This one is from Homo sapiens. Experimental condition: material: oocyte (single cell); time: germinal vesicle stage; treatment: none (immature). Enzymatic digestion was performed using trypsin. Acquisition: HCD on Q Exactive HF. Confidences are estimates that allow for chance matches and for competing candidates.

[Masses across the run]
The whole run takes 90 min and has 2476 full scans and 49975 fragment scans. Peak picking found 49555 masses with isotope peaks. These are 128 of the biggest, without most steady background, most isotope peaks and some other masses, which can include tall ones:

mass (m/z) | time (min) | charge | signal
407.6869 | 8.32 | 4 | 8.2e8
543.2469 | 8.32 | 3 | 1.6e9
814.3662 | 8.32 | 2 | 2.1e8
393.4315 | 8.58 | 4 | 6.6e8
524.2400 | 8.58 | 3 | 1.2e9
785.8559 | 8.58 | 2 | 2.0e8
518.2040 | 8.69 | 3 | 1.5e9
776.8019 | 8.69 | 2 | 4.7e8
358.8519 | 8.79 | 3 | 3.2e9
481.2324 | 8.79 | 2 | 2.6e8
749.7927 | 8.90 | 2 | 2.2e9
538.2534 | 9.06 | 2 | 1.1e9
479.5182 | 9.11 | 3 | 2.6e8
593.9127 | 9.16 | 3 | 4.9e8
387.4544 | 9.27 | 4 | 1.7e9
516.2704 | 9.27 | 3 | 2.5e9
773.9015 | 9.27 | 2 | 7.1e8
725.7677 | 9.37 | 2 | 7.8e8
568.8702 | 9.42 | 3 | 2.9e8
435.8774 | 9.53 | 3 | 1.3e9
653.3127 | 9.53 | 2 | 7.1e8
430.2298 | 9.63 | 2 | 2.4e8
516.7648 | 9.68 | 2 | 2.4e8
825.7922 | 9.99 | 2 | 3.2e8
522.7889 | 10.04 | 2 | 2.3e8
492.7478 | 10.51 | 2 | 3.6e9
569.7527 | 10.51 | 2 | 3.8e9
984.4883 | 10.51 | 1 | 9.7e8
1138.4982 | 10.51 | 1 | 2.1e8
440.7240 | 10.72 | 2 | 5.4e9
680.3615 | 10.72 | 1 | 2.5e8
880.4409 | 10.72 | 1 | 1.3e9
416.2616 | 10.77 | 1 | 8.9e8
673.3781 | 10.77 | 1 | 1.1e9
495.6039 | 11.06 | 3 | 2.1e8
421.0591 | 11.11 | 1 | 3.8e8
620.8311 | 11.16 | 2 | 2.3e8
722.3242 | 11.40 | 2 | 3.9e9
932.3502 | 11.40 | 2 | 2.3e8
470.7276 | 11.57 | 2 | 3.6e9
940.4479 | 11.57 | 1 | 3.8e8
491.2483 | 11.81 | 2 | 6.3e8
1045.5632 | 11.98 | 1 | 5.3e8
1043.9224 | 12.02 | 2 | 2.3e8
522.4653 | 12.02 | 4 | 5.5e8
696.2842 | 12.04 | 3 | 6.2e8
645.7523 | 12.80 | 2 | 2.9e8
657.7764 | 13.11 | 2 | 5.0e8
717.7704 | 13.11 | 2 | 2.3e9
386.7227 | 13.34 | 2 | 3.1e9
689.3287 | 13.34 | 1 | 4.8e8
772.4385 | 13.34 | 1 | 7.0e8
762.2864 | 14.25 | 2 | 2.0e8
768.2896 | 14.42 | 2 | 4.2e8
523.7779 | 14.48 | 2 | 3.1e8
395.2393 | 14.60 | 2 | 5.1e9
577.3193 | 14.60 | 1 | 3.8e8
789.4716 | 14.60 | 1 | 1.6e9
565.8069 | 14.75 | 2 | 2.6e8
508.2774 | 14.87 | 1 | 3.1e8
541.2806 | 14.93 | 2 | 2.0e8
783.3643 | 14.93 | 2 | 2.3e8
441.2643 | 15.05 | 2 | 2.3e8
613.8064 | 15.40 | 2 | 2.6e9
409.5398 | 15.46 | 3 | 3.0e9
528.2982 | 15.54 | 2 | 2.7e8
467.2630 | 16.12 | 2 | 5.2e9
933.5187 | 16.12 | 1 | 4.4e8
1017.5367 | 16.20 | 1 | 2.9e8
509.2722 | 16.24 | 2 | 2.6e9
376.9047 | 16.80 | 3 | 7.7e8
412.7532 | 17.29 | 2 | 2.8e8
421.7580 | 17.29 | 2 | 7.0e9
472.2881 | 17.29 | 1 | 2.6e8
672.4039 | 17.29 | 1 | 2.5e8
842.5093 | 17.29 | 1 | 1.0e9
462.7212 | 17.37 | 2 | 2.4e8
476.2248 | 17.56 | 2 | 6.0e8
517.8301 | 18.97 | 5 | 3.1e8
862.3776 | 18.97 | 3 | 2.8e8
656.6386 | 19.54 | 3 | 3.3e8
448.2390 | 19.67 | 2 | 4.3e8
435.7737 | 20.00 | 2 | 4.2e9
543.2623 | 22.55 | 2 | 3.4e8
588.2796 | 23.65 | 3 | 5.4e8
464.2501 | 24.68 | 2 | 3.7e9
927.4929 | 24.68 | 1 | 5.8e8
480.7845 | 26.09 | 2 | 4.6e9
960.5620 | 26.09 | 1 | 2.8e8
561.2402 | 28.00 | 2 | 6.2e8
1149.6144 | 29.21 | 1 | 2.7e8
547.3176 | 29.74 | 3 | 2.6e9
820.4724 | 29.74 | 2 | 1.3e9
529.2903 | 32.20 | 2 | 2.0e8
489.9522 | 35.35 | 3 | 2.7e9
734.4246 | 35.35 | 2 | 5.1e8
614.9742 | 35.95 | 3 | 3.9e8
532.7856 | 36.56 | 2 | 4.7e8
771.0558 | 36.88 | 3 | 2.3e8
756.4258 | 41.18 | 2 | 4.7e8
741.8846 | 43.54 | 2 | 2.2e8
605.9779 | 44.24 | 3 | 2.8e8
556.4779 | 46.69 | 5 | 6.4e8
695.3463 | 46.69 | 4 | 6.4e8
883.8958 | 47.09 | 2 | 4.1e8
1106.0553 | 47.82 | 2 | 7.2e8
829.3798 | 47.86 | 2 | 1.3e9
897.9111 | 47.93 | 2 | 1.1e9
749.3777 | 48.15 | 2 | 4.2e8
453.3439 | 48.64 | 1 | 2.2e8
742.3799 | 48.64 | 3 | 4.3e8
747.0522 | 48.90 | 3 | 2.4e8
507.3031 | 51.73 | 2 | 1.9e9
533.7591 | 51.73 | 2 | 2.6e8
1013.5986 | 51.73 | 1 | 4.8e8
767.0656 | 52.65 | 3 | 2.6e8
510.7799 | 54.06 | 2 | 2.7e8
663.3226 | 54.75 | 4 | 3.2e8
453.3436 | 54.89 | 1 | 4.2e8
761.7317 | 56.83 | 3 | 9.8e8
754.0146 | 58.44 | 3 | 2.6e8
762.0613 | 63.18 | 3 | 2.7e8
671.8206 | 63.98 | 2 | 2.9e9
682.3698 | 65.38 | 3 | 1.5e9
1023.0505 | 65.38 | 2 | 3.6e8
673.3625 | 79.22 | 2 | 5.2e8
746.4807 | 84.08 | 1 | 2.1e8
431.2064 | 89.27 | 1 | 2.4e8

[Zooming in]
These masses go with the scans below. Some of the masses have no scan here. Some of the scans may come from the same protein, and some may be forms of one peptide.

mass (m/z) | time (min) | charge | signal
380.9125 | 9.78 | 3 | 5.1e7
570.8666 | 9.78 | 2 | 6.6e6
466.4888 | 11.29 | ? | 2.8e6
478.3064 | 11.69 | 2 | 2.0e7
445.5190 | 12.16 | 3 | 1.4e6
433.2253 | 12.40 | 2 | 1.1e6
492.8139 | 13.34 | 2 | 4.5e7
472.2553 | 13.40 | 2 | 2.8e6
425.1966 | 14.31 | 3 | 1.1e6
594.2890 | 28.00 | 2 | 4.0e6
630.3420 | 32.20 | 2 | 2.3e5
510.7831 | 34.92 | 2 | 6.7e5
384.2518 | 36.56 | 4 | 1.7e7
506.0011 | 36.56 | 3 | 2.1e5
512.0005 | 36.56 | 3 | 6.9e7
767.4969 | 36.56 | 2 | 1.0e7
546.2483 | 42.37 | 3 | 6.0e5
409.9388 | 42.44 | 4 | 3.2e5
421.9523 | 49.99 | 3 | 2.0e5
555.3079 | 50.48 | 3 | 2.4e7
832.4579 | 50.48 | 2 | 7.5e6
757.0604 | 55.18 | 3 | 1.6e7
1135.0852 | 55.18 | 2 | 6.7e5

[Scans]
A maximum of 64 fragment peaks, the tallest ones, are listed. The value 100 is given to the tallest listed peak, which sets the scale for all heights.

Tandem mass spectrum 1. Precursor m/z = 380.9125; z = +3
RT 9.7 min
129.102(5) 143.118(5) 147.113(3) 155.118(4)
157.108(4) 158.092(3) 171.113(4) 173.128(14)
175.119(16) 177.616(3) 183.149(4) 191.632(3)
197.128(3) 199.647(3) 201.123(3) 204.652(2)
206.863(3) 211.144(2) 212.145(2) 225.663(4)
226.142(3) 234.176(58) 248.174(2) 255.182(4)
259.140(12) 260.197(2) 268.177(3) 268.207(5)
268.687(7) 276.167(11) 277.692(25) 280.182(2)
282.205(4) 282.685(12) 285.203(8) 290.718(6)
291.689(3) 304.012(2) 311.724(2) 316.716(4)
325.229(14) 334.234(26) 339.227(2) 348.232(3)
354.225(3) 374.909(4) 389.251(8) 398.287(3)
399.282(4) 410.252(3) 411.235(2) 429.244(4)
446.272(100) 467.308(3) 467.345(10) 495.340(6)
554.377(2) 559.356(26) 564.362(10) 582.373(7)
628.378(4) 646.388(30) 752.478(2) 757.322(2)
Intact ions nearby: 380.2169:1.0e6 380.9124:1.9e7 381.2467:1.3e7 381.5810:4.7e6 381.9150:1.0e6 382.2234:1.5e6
Leading candidate: RKPLSLGITR [99%]
Protein: NACHT, LRR and PYD domains-containing protein 2 (NLRP2, Q9NX02)
Marked peaks:
y1: 175.119
y2: 276.167
y3: 389.251
y4: 446.272
y5: 559.356
y5(2+): 280.182
y6: 646.388
b2: 285.203
b3(2+): 191.632
b4: 495.340
b4(2+): 248.174
b5: 582.373
b5(2+): 291.689
b6(2+): 348.232
b7: 752.478
y1-18: 157.108
y1-17: 158.092
y2-17: 259.140
y4-17: 429.244
y6-18: 628.378
b2-17: 268.177
b5-18: 564.362
b5-18(2+): 282.685
b6-18(2+): 339.227
a4: 467.345
a5: 554.377
p-18(3+): 374.909
int(LG-28): 143.118
int(LG): 171.113
int(LS-28): 173.128
int(PL-28): 183.149
int(LS): 201.123
int(PL): 211.144

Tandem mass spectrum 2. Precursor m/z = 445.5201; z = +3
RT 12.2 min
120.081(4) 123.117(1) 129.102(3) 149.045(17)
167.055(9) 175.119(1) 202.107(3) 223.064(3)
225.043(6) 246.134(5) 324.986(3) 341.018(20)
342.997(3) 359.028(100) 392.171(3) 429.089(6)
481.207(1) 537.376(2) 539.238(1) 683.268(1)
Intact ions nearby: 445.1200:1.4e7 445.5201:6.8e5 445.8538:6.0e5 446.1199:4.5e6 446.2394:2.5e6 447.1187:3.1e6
Leading candidate: AKELEATFGC[Carbamidomethyl]R + an iron(III) ion in place of three protons (+52.911 Da) (site open) [40%]
Protein: NACHT, LRR and PYD domains-containing protein 2 (NLRP2, Q9NX02) (or a close relative), if the peptide is right
Marked peaks:
y1: 175.119
y3: 392.171
y4: 539.238
immonium F: 120.081

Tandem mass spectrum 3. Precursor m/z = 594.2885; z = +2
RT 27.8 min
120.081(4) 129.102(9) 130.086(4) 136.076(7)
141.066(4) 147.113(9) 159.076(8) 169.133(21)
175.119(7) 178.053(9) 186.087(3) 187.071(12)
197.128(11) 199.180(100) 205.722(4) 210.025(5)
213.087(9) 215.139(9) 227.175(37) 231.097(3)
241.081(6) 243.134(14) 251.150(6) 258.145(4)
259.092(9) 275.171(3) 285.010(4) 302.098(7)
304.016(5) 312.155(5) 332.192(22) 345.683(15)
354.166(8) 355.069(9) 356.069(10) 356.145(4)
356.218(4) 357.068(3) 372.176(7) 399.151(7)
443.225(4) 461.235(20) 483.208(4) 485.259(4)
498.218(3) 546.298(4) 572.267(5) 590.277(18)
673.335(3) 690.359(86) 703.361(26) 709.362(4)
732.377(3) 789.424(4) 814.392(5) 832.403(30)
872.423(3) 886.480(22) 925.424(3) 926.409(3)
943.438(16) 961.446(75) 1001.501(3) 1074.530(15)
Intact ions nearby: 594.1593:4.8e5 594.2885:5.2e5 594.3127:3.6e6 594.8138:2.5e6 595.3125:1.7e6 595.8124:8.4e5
Leading candidate: GEDPVPTCLTR [99%]
Protein: NACHT, LRR and PYD domains-containing protein 2 (NLRP2, Q9NX02) (or a close relative)
Marked peaks:
y1: 175.119
y6: 690.359
y6(2+): 345.683
y7: 789.424
y8: 886.480
y9: 1001.501
b2: 187.071
b3: 302.098
b4: 399.151
b5: 498.218
y6-17: 673.335
a2: 159.076
int(DPV): 312.155

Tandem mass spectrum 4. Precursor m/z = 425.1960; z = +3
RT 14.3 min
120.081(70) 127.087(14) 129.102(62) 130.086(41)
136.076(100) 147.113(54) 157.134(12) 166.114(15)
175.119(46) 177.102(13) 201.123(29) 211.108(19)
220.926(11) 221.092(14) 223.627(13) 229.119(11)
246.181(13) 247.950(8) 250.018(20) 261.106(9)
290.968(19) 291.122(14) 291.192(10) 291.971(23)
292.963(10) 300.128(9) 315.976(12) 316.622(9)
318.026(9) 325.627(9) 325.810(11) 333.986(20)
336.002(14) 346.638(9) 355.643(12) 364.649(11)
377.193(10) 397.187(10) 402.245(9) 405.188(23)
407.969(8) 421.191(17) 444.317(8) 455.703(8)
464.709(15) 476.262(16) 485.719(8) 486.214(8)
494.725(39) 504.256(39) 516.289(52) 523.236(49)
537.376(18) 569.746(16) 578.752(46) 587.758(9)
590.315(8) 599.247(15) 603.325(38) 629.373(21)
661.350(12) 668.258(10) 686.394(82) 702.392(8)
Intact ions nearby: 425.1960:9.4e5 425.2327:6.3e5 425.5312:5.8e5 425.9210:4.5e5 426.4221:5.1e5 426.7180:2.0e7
Leading candidate: VEGFLEEDRR, carrying an aluminium ion in place of three protons (+23.958 Da) at an undetermined site [90%]
Protein: NACHT, LRR and PYD domains-containing protein 2 (NLRP2, Q9NX02) (or a close relative)
Marked peaks:
y1: 175.119
y2(2+): 166.114
y4: 599.247
y4(2+): 300.128
y5(2+): 364.649
y6(2+): 421.191
y7(2+): 494.725
y8(2+): 523.236
y9(2+): 587.758
b2: 229.119
y4-18(2+): 291.122
y5-18(2+): 355.643
y7-18(2+): 485.719
y7-17(2+): 486.214
y9-18(2+): 578.752
b2-18: 211.108
a2: 201.123
immonium F: 120.081

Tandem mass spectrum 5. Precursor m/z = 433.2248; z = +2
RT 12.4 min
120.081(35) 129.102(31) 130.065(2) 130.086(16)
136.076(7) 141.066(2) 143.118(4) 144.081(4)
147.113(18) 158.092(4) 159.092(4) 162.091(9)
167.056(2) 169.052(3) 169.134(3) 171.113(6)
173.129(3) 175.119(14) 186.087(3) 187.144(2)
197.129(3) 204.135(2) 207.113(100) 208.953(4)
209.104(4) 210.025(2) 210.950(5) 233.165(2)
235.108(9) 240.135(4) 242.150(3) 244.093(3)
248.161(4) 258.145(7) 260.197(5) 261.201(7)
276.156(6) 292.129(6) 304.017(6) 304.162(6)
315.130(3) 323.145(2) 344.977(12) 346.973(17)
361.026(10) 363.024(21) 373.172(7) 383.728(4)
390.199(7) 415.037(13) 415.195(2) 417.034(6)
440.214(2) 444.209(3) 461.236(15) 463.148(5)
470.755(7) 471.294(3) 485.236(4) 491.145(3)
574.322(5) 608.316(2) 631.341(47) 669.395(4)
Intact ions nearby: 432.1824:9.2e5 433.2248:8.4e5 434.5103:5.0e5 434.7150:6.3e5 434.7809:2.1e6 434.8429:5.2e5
Leading candidate: SFGLANEK [99%]
Protein: NACHT, LRR and PYD domains-containing protein 2 (NLRP2, Q9NX02)
Marked peaks:
y1: 147.113
y2: 276.156
y3: 390.199
y4: 461.236
y5: 574.322
y6: 631.341
b2: 235.108
b3: 292.129
y1-18: 129.102
y1-17: 130.086
y2-18: 258.145
y3-17: 373.172
y4-17: 444.209
a2: 207.113
int(GL-28): 143.118
int(AN-28): 158.092
int(GL): 171.113
int(AN): 186.087
int(GLA): 242.150
int(NE): 244.093
int(ANE): 315.130
immonium F: 120.081

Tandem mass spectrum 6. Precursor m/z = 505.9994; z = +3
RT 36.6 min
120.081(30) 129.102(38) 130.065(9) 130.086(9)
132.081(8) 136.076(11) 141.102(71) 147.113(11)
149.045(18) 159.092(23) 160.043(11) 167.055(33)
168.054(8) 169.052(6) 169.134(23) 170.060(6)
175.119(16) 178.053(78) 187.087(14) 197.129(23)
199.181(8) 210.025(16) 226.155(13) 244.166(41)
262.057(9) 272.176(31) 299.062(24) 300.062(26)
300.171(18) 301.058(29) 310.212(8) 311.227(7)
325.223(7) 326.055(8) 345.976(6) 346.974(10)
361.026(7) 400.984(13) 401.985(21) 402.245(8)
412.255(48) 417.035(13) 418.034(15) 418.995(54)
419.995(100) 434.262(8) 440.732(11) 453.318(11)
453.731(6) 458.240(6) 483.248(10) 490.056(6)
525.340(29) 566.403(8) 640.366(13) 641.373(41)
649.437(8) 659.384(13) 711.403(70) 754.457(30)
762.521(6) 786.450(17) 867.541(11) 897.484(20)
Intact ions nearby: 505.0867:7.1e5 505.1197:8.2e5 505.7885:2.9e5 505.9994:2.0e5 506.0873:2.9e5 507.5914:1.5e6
Leading candidate: KKPVPVLLGS[Dehydrated]LLNR [35%]
Protein: NACHT, LRR and PYD domains-containing protein 2 (NLRP2, Q9NX02), if the peptide is right
Marked peaks:
y1: 175.119
y3: 402.245
y6: 641.373
y7: 754.457
y8: 867.541
b2(2+): 129.102
b4: 453.318
b6: 649.437
b6(2+): 325.223
b7: 762.521

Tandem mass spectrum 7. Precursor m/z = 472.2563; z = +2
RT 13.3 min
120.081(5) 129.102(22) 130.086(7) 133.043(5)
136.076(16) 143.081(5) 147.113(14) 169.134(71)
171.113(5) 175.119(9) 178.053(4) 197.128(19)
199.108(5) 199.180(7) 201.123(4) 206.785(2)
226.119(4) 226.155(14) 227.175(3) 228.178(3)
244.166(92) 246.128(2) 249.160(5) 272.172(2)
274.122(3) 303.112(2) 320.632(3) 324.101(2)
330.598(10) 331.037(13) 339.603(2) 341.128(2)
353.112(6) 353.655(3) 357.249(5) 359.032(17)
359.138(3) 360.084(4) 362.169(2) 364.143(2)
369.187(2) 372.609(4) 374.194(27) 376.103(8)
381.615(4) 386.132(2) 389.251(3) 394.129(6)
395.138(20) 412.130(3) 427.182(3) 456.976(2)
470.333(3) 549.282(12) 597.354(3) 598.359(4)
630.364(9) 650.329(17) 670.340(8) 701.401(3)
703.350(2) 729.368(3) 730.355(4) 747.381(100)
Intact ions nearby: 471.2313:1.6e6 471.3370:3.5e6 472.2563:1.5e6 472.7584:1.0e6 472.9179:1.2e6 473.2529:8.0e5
Leading candidate: PVPTC[Carbamidomethyl]LTR [99%]
Protein: NACHT, LRR and PYD domains-containing protein 2 (NLRP2, Q9NX02) (or a close relative)
Marked peaks:
y1: 175.119
y3: 389.251
y4: 549.282
y5: 650.329
y6: 747.381
y6(2+): 374.194
b2: 197.128
y6-18: 729.368
y6-17: 730.355
a2: 169.134
int(PT-28): 171.113
int(PT): 199.108
int(C[Carbamidomethyl]L-28): 246.128
int(C[Carbamidomethyl]L): 274.122
int(PTC[Carbamidomethyl]-18): 341.128
int(PTC[Carbamidomethyl]): 359.138
immonium C(cam): 133.043

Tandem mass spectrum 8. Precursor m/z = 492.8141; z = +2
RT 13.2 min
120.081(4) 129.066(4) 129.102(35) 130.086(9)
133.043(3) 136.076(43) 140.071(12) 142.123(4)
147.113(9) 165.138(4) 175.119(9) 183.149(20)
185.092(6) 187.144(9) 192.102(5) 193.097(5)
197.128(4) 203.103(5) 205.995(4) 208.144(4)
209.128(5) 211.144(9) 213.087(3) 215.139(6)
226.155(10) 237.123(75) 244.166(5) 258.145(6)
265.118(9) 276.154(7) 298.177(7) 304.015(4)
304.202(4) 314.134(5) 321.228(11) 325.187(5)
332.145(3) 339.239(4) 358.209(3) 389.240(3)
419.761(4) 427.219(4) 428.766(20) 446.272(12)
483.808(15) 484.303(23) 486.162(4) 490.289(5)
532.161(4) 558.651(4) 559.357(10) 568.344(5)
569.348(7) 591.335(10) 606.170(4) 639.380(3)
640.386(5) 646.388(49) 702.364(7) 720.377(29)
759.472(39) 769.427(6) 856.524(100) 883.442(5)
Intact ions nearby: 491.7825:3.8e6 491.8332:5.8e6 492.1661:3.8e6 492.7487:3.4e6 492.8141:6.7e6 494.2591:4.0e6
Against scan 1, this peptide measures about 156.10 Da lighter. Recurring here: that scan's y1, y4, y5 and y6. Moved by the same mass: scan 1's b4 to 339.239 (b3 here).
Leading candidate: KPLSLGITR [99%]
Protein: NACHT, LRR and PYD domains-containing protein 2 (NLRP2, Q9NX02)
Marked peaks:
y1: 175.119
y4: 446.272
y5: 559.357
y6: 646.388
y7: 759.472
y8: 856.524
y8(2+): 428.766
b2: 226.155
b3: 339.239
y8-18(2+): 419.761
b2-18: 208.144
b2-17: 209.128
b3-18: 321.228
p-18(2+): 483.808
p-17(2+): 484.303
int(PL-28): 183.149
int(IT-28): 187.144
int(IT-18): 197.128
int(PL): 211.144
int(IT): 215.139
int(SLG): 258.145
int(PLS): 298.177
Likely interfering peptide: TYETTLEK/2 at m/z 492.75, with y1 147.113, b2 265.118, y2 276.154, y3 389.240, y4 490.289, y5 591.335, y6 720.377, y7 883.442

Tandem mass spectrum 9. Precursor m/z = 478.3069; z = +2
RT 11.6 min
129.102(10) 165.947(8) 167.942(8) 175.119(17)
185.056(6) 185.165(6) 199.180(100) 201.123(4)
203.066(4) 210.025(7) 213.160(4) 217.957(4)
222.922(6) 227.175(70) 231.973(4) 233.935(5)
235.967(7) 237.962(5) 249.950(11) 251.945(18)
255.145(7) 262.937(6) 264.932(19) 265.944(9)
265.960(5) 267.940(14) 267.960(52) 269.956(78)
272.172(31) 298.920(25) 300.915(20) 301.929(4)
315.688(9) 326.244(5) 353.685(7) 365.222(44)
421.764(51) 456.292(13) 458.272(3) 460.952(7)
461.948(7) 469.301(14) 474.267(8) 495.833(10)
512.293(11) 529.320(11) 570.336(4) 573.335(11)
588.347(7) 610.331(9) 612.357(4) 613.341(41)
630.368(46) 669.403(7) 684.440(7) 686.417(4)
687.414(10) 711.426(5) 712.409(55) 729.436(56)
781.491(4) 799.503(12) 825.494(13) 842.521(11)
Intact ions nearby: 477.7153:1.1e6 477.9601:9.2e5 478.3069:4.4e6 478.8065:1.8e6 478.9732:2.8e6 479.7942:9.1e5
Leading candidate: LLVTTRPR [99%]
Protein: NACHT, LRR and PYD domains-containing protein 2 (NLRP2, Q9NX02) (or a close relative)
Marked peaks:
y1: 175.119
y2: 272.172
y4: 529.320
y5: 630.368
y5(2+): 315.688
y6: 729.436
y6(2+): 365.222
y7: 842.521
y7(2+): 421.764
b2: 227.175
b3: 326.244
b6: 684.440
b7: 781.491
y2-17: 255.145
y4-17: 512.293
y5-18: 612.357
y5-17: 613.341
y6-18: 711.426
y6-17: 712.409
y7-17: 825.494
a2: 199.180
p-18(2+): 469.301
int(LV-28): 185.165
int(VT): 201.123
int(LV): 213.160
int(VTTR): 458.272

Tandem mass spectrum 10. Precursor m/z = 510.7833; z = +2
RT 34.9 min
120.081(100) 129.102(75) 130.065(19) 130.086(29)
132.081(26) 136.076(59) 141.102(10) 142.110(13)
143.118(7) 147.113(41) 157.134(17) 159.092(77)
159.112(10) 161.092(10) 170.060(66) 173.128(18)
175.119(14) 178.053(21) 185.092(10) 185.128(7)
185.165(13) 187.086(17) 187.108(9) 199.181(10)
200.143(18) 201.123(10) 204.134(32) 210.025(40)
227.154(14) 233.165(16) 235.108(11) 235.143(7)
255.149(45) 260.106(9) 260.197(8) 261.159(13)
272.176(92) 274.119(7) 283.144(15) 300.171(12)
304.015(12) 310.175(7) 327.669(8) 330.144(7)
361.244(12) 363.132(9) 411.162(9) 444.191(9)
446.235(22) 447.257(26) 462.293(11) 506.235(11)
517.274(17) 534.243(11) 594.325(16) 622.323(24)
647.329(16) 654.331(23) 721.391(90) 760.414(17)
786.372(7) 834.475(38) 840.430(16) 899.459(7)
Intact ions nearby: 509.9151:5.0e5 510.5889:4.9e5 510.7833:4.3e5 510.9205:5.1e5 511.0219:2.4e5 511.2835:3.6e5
Leading candidate: WIVC[Carbamidomethyl]TTLK [99%]
Protein: NACHT, LRR and PYD domains-containing protein 2 (NLRP2, Q9NX02) (or a close relative)
Marked peaks:
y1: 147.113
y2: 260.197
y3: 361.244
y4: 462.293
y5: 622.323
y6: 721.391
y7: 834.475
b2: 300.171
y1-18: 129.102
y1-17: 130.086
a2: 272.176
int(C[Carbamidomethyl]TT): 363.132
immonium W: 159.092

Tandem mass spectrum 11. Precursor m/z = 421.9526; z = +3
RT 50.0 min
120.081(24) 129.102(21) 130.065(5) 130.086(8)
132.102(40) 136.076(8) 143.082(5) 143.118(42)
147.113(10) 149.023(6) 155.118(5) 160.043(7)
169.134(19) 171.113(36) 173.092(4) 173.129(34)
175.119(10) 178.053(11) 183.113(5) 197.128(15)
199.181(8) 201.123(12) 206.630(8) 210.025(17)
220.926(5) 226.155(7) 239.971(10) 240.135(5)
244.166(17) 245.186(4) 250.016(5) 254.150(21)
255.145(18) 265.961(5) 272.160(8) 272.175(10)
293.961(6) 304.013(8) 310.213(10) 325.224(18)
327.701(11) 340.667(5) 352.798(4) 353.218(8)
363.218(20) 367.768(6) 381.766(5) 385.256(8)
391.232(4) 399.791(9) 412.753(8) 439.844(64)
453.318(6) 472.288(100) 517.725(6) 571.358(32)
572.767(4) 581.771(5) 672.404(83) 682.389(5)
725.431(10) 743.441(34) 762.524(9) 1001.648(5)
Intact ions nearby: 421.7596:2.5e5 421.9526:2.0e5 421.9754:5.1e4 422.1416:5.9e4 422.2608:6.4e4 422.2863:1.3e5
Leading candidate: KKPVPVLLGSLL [85%]
Protein: NACHT, LRR and PYD domains-containing protein 2 (NLRP2, Q9NX02) (or a close relative)
Marked peaks:
y1: 132.102
y2: 245.186
b2(2+): 129.102
b4: 453.318
b6(2+): 325.224
b7: 762.524
b7(2+): 381.766
b10-18: 1001.648

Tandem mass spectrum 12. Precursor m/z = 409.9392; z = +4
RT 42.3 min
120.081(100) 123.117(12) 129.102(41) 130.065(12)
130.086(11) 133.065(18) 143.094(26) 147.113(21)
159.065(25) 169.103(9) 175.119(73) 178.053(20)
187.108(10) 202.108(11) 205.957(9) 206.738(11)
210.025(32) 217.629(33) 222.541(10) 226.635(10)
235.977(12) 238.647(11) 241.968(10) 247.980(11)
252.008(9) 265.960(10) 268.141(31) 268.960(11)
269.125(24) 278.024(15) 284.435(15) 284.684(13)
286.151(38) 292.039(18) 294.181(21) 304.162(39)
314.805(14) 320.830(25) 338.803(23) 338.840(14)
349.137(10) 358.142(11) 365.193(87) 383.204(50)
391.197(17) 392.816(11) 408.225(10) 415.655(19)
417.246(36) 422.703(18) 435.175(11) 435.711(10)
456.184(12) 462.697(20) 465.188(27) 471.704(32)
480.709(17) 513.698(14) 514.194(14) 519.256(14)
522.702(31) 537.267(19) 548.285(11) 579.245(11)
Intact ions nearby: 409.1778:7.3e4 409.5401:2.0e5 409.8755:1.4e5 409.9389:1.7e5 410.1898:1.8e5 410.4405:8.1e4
Leading candidate: ERPPLDVDEMLER with a calcium ion in place of two protons (+37.947 Da) (unlocalised) [90%]
Protein: NACHT, LRR and PYD domains-containing protein 2 (NLRP2, Q9NX02)
Marked peaks:
y1: 175.119
y2: 304.162
y3: 417.246
y4: 548.285
y5(2+): 358.142
y6(2+): 415.655
y7(2+): 465.188
y8(2+): 522.702
y9(2+): 579.245
b2: 286.151
b3: 383.204
y5-18(2+): 349.137
y7-18(2+): 456.184
y8-18(2+): 513.698
y8-17(2+): 514.194
b2-18: 268.141
b2-17: 269.125
b3-18: 365.193

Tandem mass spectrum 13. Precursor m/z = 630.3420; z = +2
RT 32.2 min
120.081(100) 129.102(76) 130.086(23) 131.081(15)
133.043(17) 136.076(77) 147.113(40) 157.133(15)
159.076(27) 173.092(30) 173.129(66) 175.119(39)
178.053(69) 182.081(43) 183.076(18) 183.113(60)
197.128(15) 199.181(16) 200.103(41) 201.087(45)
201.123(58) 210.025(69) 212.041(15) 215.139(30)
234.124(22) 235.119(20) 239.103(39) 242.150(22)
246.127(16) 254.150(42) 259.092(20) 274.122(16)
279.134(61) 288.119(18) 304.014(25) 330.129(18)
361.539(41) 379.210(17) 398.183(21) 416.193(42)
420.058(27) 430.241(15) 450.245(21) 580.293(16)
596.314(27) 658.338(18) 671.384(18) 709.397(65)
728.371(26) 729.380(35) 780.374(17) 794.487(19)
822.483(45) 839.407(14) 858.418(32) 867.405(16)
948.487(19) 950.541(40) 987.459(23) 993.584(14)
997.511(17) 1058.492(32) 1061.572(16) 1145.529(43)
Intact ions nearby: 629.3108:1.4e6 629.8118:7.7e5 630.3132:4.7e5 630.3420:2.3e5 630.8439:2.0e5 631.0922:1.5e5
Leading candidate: LRNPDLIQAGY [99%]
Protein: NACHT, LRR and PYD domains-containing protein 2 (NLRP2, Q9NX02)
Marked peaks:
y1: 182.081
y2: 239.103
b5: 596.314
b6: 709.397
b7: 822.483
b8: 950.541
b10-17: 1061.572
a7: 794.487
immonium Y: 136.076

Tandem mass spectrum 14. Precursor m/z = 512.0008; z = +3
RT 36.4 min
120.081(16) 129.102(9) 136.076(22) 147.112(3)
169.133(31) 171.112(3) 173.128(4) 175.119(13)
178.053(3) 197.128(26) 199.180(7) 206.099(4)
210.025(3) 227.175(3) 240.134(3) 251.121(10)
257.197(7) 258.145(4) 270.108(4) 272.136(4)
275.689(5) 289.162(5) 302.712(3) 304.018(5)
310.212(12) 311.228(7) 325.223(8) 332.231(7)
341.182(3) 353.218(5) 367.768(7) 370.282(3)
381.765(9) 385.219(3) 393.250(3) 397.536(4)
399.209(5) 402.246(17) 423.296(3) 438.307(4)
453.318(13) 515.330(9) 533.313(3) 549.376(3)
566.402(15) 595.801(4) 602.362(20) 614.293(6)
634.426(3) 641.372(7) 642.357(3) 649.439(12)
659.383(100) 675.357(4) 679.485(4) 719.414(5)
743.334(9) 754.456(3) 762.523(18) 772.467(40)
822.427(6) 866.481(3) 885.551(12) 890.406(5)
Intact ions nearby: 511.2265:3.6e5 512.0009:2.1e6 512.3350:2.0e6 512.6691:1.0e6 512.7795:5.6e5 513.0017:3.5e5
Against scan 11, the neutral mass is about 270.14 Da heavier. Shared peaks include scan 11's b2(2+), b4, b6(2+), b7 and b7(2+). Moved by the same mass: scan 11's y1 to 402.246 (y3 here), y2 to 515.330 (y4 here).
Leading candidate: KKPVPVLLGSLLNR [99%]
Protein: NACHT, LRR and PYD domains-containing protein 2 (NLRP2, Q9NX02)
Marked peaks:
y1: 175.119
y2: 289.162
y3: 402.246
y4: 515.330
y5: 602.362
y6: 659.383
y7: 772.467
y8: 885.551
b2: 257.197
b2(2+): 129.102
b4: 453.318
b5(2+): 275.689
b6: 649.439
b6(2+): 325.223
b7: 762.523
b7(2+): 381.765
b8(2+): 438.307
y2-17: 272.136
y3-17: 385.219
y6-18: 641.372
y6-17: 642.357
y7-18: 754.456
int(PV-28): 169.133
int(LG): 171.112
int(PV): 197.128
int(LL-28): 199.180
int(LL): 227.175
int(LGS-18): 240.134
int(LGS): 258.145
int(PVL): 310.212
int(PVPV): 393.250
int(PVLL): 423.296

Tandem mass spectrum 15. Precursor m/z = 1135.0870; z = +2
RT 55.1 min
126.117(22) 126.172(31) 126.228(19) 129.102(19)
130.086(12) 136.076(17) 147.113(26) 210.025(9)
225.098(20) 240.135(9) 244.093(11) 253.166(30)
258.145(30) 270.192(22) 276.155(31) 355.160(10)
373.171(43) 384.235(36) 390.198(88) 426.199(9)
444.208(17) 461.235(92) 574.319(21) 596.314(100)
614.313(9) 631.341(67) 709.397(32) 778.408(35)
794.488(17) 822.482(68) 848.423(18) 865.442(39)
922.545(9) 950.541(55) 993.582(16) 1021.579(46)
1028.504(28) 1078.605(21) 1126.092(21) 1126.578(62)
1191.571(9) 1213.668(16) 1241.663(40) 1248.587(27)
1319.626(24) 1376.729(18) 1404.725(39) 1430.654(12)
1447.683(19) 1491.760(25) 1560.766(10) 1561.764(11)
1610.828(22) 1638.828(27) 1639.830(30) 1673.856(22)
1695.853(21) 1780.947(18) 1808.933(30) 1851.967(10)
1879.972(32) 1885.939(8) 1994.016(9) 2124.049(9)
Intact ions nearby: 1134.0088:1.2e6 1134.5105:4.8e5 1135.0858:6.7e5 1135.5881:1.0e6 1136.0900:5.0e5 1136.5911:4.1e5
Relative to scan 13, this peptide measures about 1009.49 Da heavier. Recurring here: scan 13's b5, b6, b7 and b8. Moved by the same mass: that scan's y1 to 1191.571 (y10 here), y2 to 1248.587 (y11 here).
Leading candidate: LRNPDLIQAGYYSFGLANEK [99%]
Protein: NACHT, LRR and PYD domains-containing protein 2 (NLRP2, Q9NX02)
Marked peaks:
y1: 147.113
y2: 276.155
y3: 390.198
y4: 461.235
y5: 574.319
y6: 631.341
y7: 778.408
y8: 865.442
y9: 1028.504
y10: 1191.571
y11: 1248.587
y12: 1319.626
y13: 1447.683
y14: 1560.766
y15: 1673.856
y17: 1885.939
b2: 270.192
b3: 384.235
b5: 596.314
b6: 709.397
b7: 822.482
b8: 950.541
b9: 1021.579
b10: 1078.605
b11: 1241.663
b12: 1404.725
b13: 1491.760
b14: 1638.828
b15: 1695.853
b15(2+): 848.423
b16: 1808.933
b17: 1879.972
b18: 1994.016
y1-18: 129.102
y1-17: 130.086
y2-18: 258.145
y3-17: 373.171
y4-17: 444.208
y6-17: 614.313
y13-17: 1430.654
b2-17: 253.166
a7: 794.488
a8: 922.545
a9: 993.582
a11: 1213.668
a12: 1376.729
a14: 1610.828
a16: 1780.947
a17: 1851.967
p-17(2+): 1126.578
int(NE): 244.093
immonium Y: 136.076
y14 iso1: 1561.764
b14 iso1: 1639.830

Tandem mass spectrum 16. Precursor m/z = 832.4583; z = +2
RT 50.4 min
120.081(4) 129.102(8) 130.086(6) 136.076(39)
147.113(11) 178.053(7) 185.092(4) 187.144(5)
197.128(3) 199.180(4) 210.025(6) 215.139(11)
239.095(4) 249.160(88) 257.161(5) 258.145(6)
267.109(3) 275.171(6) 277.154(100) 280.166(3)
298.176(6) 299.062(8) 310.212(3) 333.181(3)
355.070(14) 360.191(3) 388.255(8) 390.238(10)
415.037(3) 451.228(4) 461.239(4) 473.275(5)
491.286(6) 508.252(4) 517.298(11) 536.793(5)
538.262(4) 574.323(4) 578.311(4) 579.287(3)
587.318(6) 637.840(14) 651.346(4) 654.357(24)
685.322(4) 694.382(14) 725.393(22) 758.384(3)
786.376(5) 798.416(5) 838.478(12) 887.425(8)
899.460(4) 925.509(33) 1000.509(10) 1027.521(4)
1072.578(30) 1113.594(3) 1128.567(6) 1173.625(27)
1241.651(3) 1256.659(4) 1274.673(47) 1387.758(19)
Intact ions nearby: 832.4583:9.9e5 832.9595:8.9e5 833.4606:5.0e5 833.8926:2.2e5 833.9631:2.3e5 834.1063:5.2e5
Leading candidate: YLITTFSLAHELQK [99%]
Protein: NACHT, LRR and PYD domains-containing protein 2 (NLRP2, Q9NX02)
Marked peaks:
y1: 147.113
y2: 275.171
y3: 388.255
y4: 517.298
y5: 654.357
y6: 725.393
y7: 838.478
y8: 925.509
y9: 1072.578
y9(2+): 536.793
y10: 1173.625
y10(2+): 587.318
y11: 1274.673
y11(2+): 637.840
y12: 1387.758
y12(2+): 694.382
b2: 277.154
b3: 390.238
b4: 491.286
y1-18: 129.102
y1-17: 130.086
y2-18: 257.161
y2-17: 258.145
y10-18(2+): 578.311
y11-18: 1256.659
b4-18: 473.275
b5-18: 574.323
a2: 249.160
int(IT-28): 187.144
int(IT-18): 197.128
int(IT): 215.139
int(HE): 267.109
int(LAHE): 451.228
int(HELQ): 508.252
immonium F: 120.081
immonium Y: 136.076

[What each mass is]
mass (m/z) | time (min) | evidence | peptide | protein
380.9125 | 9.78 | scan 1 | RKPLSLGITR | NLRP2
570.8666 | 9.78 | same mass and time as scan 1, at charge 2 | RKPLSLGITR | NLRP2
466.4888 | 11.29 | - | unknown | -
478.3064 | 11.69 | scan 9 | LLVTTRPR | NLRP2 (or a close relative)
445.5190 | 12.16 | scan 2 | AKELEATFGC[Carbamidomethyl]R + an iron(III) ion in place of three protons (+52.911 Da) (site open) (only a guess) | NLRP2 (or a close relative), if the peptide is right
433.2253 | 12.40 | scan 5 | SFGLANEK | NLRP2
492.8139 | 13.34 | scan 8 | KPLSLGITR | NLRP2
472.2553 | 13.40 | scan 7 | PVPTC[Carbamidomethyl]LTR | NLRP2 (or a close relative)
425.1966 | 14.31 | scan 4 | VEGFLEEDRR, carrying an aluminium ion in place of three protons (+23.958 Da) at an undetermined site | NLRP2 (or a close relative)
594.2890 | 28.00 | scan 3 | GEDPVPTCLTR | NLRP2 (or a close relative)
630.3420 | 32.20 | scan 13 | LRNPDLIQAGY | NLRP2
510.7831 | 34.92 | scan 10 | WIVC[Carbamidomethyl]TTLK | NLRP2 (or a close relative)
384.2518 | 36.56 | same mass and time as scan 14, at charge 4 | KKPVPVLLGSLLNR | NLRP2
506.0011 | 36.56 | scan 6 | KKPVPVLLGS[Dehydrated]LLNR (only a guess) | NLRP2, if the peptide is right
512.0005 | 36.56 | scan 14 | KKPVPVLLGSLLNR | NLRP2
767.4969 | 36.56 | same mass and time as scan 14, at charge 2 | KKPVPVLLGSLLNR | NLRP2
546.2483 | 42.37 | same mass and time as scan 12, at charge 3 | ERPPLDVDEMLER + a calcium ion in place of two protons (+37.947 Da) (site open) | NLRP2
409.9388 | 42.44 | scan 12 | ERPPLDVDEMLER with a calcium ion in place of two protons (+37.947 Da) (unlocalised) | NLRP2
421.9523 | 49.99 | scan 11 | KKPVPVLLGSLL | NLRP2 (or a close relative)
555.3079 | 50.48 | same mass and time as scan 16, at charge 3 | YLITTFSLAHELQK | NLRP2
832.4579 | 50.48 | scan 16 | YLITTFSLAHELQK | NLRP2
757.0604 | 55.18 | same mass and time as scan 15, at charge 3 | LRNPDLIQAGYYSFGLANEK | NLRP2
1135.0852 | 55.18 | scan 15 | LRNPDLIQAGYYSFGLANEK | NLRP2

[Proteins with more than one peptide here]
- Scans 1, 3, 4, 5, 7, 8, 9, 10, 11, 12, 13, 14, 15 and 16: 14 peptides of NACHT, LRR and PYD domains-containing protein 2 (NLRP2, Q9NX02). These scans cover residues 28-41, 103-112, 114-126, 311-324, 332-339, 356-365, 402-409, 415-425 and 545-564 of its 1062 residues. 6 of the peptides could also come from a close relative. Scans 2 and 6 may belong here too.